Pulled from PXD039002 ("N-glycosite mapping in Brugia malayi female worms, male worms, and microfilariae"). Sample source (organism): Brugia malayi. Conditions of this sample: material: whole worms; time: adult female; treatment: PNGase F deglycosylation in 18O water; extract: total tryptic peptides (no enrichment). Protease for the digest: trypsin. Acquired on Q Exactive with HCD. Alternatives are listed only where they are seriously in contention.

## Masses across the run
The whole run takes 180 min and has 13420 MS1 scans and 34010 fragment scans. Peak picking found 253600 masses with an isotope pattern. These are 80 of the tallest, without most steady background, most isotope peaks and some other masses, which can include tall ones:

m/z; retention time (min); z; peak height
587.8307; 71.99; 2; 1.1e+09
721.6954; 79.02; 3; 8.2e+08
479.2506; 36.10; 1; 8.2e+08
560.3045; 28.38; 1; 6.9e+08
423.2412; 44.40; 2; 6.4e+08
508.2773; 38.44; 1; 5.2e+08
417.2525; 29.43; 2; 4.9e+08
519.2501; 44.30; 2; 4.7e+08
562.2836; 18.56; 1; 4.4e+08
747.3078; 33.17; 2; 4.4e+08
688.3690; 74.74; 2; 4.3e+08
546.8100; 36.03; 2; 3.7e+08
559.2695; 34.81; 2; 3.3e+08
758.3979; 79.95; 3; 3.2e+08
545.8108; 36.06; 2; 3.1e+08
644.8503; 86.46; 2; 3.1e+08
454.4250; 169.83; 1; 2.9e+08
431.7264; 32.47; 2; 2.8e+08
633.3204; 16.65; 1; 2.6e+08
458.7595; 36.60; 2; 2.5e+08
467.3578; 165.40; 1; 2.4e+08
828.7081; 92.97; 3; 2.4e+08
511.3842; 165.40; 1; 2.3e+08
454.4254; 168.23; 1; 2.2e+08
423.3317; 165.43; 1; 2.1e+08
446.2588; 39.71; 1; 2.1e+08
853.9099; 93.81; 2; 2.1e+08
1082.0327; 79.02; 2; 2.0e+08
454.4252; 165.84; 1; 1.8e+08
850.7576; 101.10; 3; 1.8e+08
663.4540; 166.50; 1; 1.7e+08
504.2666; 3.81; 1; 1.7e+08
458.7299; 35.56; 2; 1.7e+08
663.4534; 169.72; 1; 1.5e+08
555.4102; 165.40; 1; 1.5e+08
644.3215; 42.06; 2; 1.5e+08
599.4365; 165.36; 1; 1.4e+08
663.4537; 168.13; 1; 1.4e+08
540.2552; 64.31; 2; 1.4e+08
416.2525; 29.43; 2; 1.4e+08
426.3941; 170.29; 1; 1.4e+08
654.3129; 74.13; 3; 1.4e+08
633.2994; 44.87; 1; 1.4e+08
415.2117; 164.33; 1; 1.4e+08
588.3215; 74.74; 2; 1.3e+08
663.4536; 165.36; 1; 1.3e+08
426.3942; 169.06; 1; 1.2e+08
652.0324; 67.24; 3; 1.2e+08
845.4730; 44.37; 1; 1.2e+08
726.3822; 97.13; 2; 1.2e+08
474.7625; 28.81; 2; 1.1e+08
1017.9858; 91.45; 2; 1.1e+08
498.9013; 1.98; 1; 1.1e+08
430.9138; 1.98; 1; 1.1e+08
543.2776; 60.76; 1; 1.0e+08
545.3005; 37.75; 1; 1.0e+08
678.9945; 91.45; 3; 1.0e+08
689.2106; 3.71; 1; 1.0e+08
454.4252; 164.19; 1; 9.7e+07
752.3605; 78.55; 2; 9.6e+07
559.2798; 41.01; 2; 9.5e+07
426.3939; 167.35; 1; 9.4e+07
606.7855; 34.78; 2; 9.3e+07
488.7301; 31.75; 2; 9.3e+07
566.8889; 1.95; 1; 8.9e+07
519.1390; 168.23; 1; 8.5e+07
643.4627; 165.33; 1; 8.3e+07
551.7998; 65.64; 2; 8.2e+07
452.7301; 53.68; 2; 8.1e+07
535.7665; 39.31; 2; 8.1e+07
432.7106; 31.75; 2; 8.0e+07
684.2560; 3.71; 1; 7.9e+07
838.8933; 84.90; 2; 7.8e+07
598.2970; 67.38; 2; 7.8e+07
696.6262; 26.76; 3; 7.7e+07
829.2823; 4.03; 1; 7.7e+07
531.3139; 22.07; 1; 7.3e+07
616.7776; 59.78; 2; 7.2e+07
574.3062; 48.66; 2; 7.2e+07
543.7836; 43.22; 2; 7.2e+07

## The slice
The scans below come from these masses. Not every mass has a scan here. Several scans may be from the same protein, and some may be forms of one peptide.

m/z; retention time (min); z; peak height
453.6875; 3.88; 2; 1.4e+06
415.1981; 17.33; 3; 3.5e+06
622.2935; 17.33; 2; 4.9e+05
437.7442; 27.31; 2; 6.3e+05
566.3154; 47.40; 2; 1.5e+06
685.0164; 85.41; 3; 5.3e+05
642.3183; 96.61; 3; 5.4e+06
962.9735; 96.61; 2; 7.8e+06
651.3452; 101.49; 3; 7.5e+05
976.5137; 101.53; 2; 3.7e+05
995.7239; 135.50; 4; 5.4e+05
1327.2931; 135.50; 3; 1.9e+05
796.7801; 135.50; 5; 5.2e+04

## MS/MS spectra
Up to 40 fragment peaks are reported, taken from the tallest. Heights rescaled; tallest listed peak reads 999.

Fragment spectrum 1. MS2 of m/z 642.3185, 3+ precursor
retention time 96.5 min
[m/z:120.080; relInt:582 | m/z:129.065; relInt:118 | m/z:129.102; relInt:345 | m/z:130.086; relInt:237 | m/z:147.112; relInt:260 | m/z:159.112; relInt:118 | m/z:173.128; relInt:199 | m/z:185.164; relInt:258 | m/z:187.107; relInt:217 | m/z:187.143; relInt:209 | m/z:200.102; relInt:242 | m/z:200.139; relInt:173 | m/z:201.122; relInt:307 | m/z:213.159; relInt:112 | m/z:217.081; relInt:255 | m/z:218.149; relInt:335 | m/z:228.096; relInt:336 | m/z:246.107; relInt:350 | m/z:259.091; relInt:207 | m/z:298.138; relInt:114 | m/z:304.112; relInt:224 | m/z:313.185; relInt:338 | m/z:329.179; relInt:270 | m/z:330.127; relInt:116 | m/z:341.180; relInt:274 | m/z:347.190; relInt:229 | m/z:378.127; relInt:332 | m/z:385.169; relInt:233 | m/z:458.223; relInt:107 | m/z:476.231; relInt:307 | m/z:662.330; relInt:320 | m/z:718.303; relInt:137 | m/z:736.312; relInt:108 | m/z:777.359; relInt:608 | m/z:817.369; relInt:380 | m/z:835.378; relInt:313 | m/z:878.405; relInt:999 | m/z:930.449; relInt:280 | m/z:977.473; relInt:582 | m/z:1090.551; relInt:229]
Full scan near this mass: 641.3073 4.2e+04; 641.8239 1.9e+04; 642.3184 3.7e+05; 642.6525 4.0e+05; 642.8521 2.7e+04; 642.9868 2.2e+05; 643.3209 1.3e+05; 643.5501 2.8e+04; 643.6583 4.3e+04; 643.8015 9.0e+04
Top hit: SGTIFDDVIVTDSVEEAK
Confidence: confident
Annotated peaks:
| m/z | ion |
|---|---|
| 878.405 | y8 |
| 777.359 | y7 |
| 120.080 | F immonium |
| 977.473 | y9 |
| 817.369 | b8-H2O |
| 246.107 | b3 |
| 129.102 | y1-H2O |
| 228.096 | b3-H2O |
| 218.149 | y2 |
| 378.127 | internal-FDD |
| 662.330 | y6 |
| 835.378 | b8 |
| 476.231 | y4 |
| 201.122 | y2-NH3 |
| 930.449 | b9-H2O |
| 341.180 | b4-H2O |
| 329.179 | y3-H2O |
| 147.112 | y1 |
| 185.164 | internal-VI-CO |
| 217.081 | internal-TD |
| 130.086 | y1-NH3 |
| 347.190 | y3 |
| 1090.551 | y10 |
| 304.112 | internal-TDS |
| 187.107 | internal-SV |
| 259.091 | internal-EE |
| 200.139 | y2-H2O |
| 718.303 | b7-H2O |
| 159.112 | internal-SV-CO |
| 330.127 | internal-DDV |
| 213.159 | internal-VI |
| 736.312 | b7 |
| 458.223 | y4-H2O |

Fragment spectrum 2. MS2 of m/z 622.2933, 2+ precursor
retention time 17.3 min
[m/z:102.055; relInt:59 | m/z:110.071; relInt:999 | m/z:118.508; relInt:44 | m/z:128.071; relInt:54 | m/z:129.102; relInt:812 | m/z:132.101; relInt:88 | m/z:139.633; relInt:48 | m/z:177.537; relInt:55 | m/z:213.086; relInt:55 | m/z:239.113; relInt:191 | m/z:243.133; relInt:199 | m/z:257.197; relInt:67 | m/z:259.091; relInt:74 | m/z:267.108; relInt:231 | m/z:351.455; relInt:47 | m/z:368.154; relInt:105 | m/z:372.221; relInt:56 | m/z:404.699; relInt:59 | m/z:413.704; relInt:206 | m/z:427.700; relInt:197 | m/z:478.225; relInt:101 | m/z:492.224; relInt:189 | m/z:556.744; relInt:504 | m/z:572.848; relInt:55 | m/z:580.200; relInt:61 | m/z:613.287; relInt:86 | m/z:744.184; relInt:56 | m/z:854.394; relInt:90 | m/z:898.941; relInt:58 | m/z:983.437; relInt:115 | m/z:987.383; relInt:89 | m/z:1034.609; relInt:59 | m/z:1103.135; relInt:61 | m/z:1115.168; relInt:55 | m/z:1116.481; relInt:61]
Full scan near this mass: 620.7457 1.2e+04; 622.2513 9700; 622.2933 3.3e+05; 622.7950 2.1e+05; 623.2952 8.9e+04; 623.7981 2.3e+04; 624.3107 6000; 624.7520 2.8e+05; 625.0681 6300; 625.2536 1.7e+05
Top hit: KKDDETHEEL
Confidence: confident
Annotated peaks:
| m/z | ion |
|---|---|
| 110.071 | H immonium |
| 556.744 | b9^2+ |
| 267.108 | internal-HE |
| 243.133 | y2-H2O |
| 427.700 | b7^2+ |
| 239.113 | internal-TH |
| 492.224 | b8^2+ |
| 983.437 | b8 |
| 368.154 | internal-ETH |
| 854.394 | b7 |
| 987.383 | y8 |
| 132.101 | y1 |
| 613.287 | precursor-H2O^2+ |
| 259.091 | internal-EE |
| 257.197 | b2 |
| 102.055 | E immonium |
| 372.221 | b3 |

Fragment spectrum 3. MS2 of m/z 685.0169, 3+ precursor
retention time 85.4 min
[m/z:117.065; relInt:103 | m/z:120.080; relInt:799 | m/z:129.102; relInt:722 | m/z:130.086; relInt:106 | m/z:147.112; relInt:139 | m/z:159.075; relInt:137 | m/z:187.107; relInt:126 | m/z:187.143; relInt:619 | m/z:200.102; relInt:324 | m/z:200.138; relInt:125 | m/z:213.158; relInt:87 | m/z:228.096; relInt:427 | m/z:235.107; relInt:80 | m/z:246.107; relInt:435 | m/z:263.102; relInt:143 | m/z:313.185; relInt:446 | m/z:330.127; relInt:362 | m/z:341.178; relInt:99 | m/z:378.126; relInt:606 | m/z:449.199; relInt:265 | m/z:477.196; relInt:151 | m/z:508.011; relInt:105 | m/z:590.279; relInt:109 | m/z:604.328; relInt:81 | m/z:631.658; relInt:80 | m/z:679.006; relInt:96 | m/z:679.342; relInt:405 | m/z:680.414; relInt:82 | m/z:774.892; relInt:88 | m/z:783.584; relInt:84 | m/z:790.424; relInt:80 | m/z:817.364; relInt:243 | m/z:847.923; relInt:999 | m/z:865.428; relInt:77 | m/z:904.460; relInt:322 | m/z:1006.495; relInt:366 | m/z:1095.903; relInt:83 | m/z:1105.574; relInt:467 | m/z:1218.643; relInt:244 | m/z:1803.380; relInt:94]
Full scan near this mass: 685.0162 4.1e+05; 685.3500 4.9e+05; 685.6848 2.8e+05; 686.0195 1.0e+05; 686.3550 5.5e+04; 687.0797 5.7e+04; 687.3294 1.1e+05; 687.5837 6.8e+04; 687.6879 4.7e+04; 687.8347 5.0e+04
Compared with scan 1, this peptide measures about 128.10 Da heavier. The peaks in common include scan 1's b3 and y1. Shifted by that mass: scan 1's y4 to 604.328 (y5 here), y6 to 790.424 (y7 here), y8 to 1006.495 (y9 here), y9 to 1105.574 (y10 here), y10 to 1218.643 (y11 here).
Top hit: SGTIFDDVIVTDSVEEAKK
Confidence: probable
Annotated peaks:
| m/z | ion |
|---|---|
| 847.923 | y15^2+ |
| 120.080 | F immonium |
| 129.102 | y1-H2O |
| 378.126 | internal-FDD |
| 1105.574 | y10 |
| 246.107 | b3 |
| 228.096 | b3-H2O |
| 679.342 | precursor-NH3^3+ |
| 1006.495 | y9 |
| 330.127 | internal-DDV |
| 904.460 | y16^2+ |
| 1218.643 | y11 |
| 817.364 | b8-H2O |
| 477.196 | internal-FDDV |
| 263.102 | internal-FD |
| 147.112 | y1 |
| 159.075 | internal-GT |
| 187.107 | internal-SV |
| 200.138 | internal-AK |
| 130.086 | y1-NH3 |
| 117.065 | a2 |
| 341.178 | b4-H2O |
| 679.006 | precursor-H2O^3+ |
| 213.158 | internal-VI |
| 604.328 | y5 |
| 235.107 | internal-FD-CO |
| 790.424 | y7 |

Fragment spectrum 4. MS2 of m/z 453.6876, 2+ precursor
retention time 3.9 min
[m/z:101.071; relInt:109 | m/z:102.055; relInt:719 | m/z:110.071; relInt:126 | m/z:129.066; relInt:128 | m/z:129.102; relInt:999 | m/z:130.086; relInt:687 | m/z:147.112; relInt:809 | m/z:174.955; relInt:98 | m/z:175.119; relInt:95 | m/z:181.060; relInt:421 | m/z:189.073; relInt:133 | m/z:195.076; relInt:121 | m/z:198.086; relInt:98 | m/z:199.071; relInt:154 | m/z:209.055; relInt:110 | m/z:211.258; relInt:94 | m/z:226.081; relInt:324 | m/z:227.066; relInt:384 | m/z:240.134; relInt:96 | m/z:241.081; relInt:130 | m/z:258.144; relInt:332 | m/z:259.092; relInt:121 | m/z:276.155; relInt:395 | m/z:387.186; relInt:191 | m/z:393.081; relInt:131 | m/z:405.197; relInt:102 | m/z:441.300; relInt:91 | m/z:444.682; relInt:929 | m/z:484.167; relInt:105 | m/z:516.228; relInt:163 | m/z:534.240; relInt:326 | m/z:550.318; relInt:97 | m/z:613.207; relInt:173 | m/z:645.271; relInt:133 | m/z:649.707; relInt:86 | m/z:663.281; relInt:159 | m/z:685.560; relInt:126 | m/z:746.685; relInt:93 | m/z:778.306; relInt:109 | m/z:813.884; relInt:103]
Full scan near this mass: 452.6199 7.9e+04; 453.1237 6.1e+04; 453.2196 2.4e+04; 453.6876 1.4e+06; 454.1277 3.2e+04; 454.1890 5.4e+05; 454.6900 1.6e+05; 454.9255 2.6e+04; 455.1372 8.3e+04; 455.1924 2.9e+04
Top hit: QDEEEEK
Confidence: confident
Annotated peaks:
| m/z | ion |
|---|---|
| 129.102 | y1-H2O |
| 444.682 | precursor-H2O^2+ |
| 147.112 | y1 |
| 102.055 | E immonium |
| 130.086 | y1-NH3 |
| 276.155 | y2 |
| 227.066 | b2-NH3 |
| 258.144 | y2-H2O |
| 534.240 | y4 |
| 226.081 | b2-H2O |
| 387.186 | y3-H2O |
| 613.207 | b5-H2O |
| 516.228 | y4-H2O |
| 663.281 | y5 |
| 645.271 | y5-H2O |
| 241.081 | internal-EE-H2O |
| 259.092 | internal-EE |
| 101.071 | a1 |
| 778.306 | y6 |
| 484.167 | b4-H2O |
| 405.197 | y3 |

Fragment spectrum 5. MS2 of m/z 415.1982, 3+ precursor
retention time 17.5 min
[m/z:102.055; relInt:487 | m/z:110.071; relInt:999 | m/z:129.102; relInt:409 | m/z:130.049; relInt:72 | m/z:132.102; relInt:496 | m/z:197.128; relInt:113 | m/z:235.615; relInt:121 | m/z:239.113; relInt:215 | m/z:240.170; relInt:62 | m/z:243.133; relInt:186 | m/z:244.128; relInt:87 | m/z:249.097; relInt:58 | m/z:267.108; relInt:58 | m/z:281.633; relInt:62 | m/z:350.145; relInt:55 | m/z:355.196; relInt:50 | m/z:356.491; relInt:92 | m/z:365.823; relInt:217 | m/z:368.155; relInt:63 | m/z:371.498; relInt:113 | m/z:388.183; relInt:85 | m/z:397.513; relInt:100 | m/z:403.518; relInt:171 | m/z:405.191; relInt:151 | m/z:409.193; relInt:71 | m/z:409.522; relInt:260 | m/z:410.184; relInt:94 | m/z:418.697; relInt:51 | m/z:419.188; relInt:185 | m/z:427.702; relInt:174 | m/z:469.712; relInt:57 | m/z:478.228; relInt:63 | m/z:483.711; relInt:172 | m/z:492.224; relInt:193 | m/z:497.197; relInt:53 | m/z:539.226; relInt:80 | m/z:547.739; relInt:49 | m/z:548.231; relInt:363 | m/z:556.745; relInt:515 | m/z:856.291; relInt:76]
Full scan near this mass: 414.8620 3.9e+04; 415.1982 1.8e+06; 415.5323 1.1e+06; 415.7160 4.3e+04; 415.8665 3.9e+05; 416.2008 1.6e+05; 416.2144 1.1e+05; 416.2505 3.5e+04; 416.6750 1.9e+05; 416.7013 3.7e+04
The same neutral mass as scan 2, in a different charge state and at about the same time. Shared peaks include scan 2's b7^2+, b8^2+, b9^2+ and y1.
Top hit: KKDDETHEEL
Confidence: confident
Annotated peaks:
| m/z | ion |
|---|---|
| 110.071 | H immonium |
| 556.745 | b9^2+ |
| 132.102 | y1 |
| 102.055 | E immonium |
| 129.102 | b2^2+ |
| 548.231 | b9-NH3^2+ |
| 409.522 | precursor-NH3^3+ |
| 239.113 | internal-TH |
| 492.224 | b8^2+ |
| 243.133 | y2-H2O |
| 419.188 | b7-NH3^2+ |
| 427.702 | b7^2+ |
| 483.711 | b8-NH3^2+ |
| 235.615 | b4-NH3^2+ |
| 244.128 | b4^2+ |
| 409.193 | precursor-H2O^3+ |
| 368.155 | internal-ETH |
| 240.170 | b2-NH3 |
| 267.108 | internal-HE |
| 249.097 | internal-HE-H2O |
| 350.145 | internal-ETH-H2O |
| 497.197 | internal-ETHE |
| 418.697 | b7-H2O^2+ |
| 355.196 | b3-NH3 |
| 547.739 | b9-H2O^2+ |

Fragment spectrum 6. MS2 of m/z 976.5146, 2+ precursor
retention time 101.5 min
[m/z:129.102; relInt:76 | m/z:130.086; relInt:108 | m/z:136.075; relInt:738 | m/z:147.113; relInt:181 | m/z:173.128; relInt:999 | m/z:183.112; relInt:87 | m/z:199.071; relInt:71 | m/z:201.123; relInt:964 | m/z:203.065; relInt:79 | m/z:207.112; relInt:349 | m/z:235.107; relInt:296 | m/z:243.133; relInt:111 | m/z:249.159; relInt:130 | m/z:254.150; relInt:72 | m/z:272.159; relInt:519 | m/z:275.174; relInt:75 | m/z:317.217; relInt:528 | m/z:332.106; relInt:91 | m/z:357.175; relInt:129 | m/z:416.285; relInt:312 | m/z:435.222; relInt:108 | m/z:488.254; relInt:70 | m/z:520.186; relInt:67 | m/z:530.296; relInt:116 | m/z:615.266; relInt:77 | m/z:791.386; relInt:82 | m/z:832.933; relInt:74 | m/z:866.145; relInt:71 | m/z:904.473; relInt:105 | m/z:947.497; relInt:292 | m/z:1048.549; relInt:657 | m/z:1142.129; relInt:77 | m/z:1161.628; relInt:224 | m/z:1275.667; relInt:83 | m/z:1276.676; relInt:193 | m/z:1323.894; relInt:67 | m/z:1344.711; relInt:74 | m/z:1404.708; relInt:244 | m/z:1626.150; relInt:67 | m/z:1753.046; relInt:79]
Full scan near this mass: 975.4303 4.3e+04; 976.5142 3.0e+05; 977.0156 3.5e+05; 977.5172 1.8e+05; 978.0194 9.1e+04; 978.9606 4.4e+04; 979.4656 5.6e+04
Top hit: SIAYLENITSDESIVGIK
Confidence: confident
Annotated peaks:
| m/z | ion |
|---|---|
| 173.128 | a2 |
| 201.123 | b2 |
| 136.075 | Y immonium |
| 1048.549 | y10 |
| 317.217 | y3 |
| 272.159 | b3 |
| 207.112 | internal-AY-CO |
| 416.285 | y4 |
| 235.107 | internal-AY |
| 947.497 | y9 |
| 1404.708 | y13 |
| 1161.628 | y11 |
| 147.113 | y1 |
| 357.175 | internal-LEN |
| 530.296 | b5-H2O |
| 243.133 | internal-LE |
| 435.222 | b4 |
| 130.086 | y1-NH3 |
| 904.473 | b8 |
| 332.106 | internal-SDE |
| 183.112 | b2-H2O |
| 1275.667 | y12 |
| 791.386 | b7 |
| 203.065 | internal-SD |
| 129.102 | y1-H2O |
| 254.150 | b3-H2O |

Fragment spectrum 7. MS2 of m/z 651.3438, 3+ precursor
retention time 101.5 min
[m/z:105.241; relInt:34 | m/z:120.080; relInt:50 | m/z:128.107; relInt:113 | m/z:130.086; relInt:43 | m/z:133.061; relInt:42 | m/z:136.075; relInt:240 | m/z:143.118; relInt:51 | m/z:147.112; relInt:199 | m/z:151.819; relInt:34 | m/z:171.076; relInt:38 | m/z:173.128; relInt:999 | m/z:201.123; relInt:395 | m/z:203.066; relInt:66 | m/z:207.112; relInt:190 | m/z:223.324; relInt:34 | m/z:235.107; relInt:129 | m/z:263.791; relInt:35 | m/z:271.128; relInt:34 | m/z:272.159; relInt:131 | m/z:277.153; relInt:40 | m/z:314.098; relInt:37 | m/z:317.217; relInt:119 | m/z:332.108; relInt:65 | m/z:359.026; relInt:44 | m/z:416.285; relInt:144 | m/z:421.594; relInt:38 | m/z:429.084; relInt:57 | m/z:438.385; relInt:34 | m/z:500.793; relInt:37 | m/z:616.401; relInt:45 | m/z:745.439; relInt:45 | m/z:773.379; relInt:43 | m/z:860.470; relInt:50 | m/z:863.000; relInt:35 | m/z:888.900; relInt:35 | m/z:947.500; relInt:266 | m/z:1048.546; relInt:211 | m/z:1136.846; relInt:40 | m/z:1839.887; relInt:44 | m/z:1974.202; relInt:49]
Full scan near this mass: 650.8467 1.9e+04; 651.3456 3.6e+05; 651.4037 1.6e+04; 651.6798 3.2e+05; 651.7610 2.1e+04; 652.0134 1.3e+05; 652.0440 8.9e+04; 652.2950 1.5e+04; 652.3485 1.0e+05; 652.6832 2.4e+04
The same neutral mass as scan 6, in a different charge state and at about the same time. Recurring here: that scan's b2, b3, y1, y3, y4, y9 and y10.
Top hit: SIAYLENITSDESIVGIK
Confidence: confident
Annotated peaks:
| m/z | ion |
|---|---|
| 173.128 | a2 |
| 201.123 | b2 |
| 947.500 | y9 |
| 136.075 | Y immonium |
| 1048.546 | y10 |
| 147.112 | y1 |
| 207.112 | internal-AY-CO |
| 416.285 | y4 |
| 272.159 | b3 |
| 235.107 | internal-AY |
| 317.217 | y3 |
| 203.066 | internal-SD |
| 332.108 | internal-SDE |
| 860.470 | y8 |
| 745.439 | y7 |
| 616.401 | y6 |
| 773.379 | b7-H2O |
| 130.086 | y1-NH3 |
| 277.153 | internal-YL |
| 314.098 | internal-SDE-H2O |

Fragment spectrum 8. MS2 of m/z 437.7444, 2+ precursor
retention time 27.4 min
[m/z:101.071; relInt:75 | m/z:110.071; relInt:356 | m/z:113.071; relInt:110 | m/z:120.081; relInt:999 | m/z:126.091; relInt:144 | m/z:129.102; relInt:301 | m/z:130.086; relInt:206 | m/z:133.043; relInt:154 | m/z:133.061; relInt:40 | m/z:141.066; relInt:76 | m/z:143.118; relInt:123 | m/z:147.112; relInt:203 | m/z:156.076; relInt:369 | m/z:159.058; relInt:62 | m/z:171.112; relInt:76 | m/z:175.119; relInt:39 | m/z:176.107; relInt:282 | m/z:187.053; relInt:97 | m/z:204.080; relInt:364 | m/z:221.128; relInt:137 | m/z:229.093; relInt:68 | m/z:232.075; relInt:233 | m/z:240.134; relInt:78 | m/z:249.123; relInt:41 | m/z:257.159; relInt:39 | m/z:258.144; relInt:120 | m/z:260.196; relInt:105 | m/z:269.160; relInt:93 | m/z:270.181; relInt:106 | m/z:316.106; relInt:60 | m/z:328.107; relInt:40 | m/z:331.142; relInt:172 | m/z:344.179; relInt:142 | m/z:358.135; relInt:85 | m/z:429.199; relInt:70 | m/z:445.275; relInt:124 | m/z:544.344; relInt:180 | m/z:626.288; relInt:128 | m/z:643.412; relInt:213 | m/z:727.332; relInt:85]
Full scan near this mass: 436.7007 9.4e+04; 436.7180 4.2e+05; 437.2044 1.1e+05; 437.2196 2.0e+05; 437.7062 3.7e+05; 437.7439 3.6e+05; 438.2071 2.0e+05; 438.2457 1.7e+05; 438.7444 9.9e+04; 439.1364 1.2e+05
Top hit: C(+57.02)AVVAVQK
Confidence: confident
Annotated peaks:
| m/z | ion |
|---|---|
| 204.080 | a2 |
| 129.102 | y1-H2O |
| 232.075 | b2 |
| 643.412 | y6 |
| 130.086 | y1-NH3 |
| 147.112 | y1 |
| 544.344 | y5 |
| 331.142 | b3 |
| 133.043 | a1 |
| 445.275 | y4 |
| 258.144 | y2-NH3 |
| 270.181 | internal-AVV |
| 101.071 | Q immonium |
| 257.159 | y2-H2O |

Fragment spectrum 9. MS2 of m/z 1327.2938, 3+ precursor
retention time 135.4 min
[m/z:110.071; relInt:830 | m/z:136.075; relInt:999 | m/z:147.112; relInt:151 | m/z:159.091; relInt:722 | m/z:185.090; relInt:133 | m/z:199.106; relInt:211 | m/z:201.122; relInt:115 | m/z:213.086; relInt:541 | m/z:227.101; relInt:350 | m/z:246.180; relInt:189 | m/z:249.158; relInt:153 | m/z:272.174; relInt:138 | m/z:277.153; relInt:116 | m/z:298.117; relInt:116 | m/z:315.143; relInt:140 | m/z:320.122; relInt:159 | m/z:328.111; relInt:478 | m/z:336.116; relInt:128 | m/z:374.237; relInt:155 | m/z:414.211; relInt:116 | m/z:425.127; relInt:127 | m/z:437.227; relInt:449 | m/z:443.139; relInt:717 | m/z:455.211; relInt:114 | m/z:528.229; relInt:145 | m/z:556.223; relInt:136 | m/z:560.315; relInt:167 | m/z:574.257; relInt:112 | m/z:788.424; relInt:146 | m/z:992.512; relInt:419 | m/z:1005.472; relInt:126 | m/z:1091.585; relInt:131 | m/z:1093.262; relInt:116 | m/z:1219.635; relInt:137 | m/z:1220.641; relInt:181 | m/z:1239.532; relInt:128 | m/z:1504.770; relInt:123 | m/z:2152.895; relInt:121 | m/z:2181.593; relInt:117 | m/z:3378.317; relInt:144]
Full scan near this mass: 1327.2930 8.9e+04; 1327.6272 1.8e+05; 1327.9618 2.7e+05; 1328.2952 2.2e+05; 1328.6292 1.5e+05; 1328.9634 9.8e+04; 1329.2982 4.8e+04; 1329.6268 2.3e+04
Top hit: WIHPEIDNPDYTPDDDLYLYGDIGAVGFDLWQVK
Confidence: probable
Annotated peaks:
| m/z | ion |
|---|---|
| 136.075 | Y immonium |
| 110.071 | H immonium |
| 159.091 | W immonium |
| 443.139 | internal-PDDD |
| 213.086 | internal-PD |
| 328.111 | internal-PDD |
| 437.227 | b3 |
| 992.512 | y8 |
| 227.101 | internal-PE |
| 199.106 | internal-TP |
| 246.180 | y2 |
| 1220.641 | y11 iso1 |
| 560.315 | y4 |
| 320.122 | internal-GFD |
| 374.237 | y3 |
| 249.158 | internal-LY-CO |
| 147.112 | y1 |
| 788.424 | y6 |
| 315.143 | internal-WQ |
| 272.174 | a2 |
| 1219.635 | y11 |
| 556.223 | internal-PDDDL |
| 185.090 | internal-PD-CO |
| 1091.585 | y9 |
| 336.116 | internal-YGD |
| 1005.472 | b8 |
| 1504.770 | y14 |
| 277.153 | internal-LY |
| 414.211 | internal-WQV |
| 455.211 | internal-PEID |

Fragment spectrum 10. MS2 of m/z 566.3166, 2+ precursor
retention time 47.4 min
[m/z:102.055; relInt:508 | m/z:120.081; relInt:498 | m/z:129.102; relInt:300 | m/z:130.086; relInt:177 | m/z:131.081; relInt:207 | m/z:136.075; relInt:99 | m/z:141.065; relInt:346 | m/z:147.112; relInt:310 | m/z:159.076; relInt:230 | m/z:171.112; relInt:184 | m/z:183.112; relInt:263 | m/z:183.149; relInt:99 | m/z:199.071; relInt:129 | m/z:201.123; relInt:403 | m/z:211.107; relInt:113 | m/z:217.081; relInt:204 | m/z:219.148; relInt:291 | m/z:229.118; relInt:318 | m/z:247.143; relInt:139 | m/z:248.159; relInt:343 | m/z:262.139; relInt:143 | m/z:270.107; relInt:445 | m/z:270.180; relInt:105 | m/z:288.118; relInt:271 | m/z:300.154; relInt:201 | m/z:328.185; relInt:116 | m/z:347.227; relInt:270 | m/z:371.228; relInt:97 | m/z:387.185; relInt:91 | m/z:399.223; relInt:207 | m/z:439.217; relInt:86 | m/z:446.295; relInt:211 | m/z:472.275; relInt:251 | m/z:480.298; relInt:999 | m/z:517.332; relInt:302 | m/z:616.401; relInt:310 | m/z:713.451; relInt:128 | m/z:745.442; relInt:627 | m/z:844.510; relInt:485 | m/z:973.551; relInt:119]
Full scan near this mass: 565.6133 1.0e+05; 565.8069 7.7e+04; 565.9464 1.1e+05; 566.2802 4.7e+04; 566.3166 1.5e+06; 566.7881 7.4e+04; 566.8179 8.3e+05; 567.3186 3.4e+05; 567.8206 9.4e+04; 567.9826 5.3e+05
Top hit: ASEVEVAVVTK
Confidence: confident
Annotated peaks:
| m/z | ion |
|---|---|
| 745.442 | y7 |
| 102.055 | E immonium |
| 844.510 | y8 |
| 270.107 | b3-H2O |
| 201.123 | internal-VT |
| 141.065 | b2-H2O |
| 248.159 | y2 |
| 229.118 | internal-EV |
| 616.401 | y6 |
| 147.112 | y1 |
| 517.332 | y5 |
| 129.102 | y1-H2O |
| 288.118 | b3 |
| 347.227 | y3 |
| 183.112 | internal-VT-H2O |
| 159.076 | b2 |
| 446.295 | y4 |
| 131.081 | a2 |
| 399.223 | internal-VEVA |
| 217.081 | internal-SE |
| 300.154 | internal-EVA |
| 171.112 | internal-VA |
| 130.086 | y1-NH3 |
| 199.071 | internal-SE-H2O |
| 973.551 | y9 |
| 328.185 | internal-VEV |
| 211.107 | internal-EV-H2O |
| 270.180 | internal-VAV |
| 371.228 | internal-AVVT |
| 387.185 | b4 |

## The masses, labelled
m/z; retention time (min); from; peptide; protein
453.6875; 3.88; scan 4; QDEEEEK; bma-crt-1
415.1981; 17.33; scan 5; KKDDETHEEL; bma-crt-1
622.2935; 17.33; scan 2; KKDDETHEEL; bma-crt-1
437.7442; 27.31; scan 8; C(+57.02)AVVAVQK; Proteasome subunit alpha type-6 (A0A0H5S2H9)
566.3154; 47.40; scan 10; ASEVEVAVVTK; Proteasome subunit alpha type-6 (A0A0H5S2H9)
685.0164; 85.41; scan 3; SGTIFDDVIVTDSVEEAKK; bma-crt-1
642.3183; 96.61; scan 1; SGTIFDDVIVTDSVEEAK; bma-crt-1
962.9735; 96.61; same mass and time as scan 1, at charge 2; SGTIFDDVIVTDSVEEAK; bma-crt-1
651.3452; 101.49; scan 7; SIAYLENITSDESIVGIK; Bma-art-1
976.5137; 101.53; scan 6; SIAYLENITSDESIVGIK; Bma-art-1
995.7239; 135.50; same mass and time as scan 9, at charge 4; WIHPEIDNPDYTPDDDLYLYGDIGAVGFDLWQVK; bma-crt-1
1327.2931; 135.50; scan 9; WIHPEIDNPDYTPDDDLYLYGDIGAVGFDLWQVK; bma-crt-1
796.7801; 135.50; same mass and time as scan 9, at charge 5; WIHPEIDNPDYTPDDDLYLYGDIGAVGFDLWQVK; bma-crt-1

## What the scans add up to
- Scans 1, 2, 3, 4, 5 and 9: 5 peptides of Calreticulin (bma-crt-1, A0A0J9XSV8). These scans cover residues 304-356, 376-382 and 412-421 of its 421 residues.
- Scans 8 and 10: 2 peptides of Proteasome subunit alpha type-6 (Bm13674, A0A0H5S2H9). These scans cover residues 1101-1108 and 1266-1276 of its 1300 residues.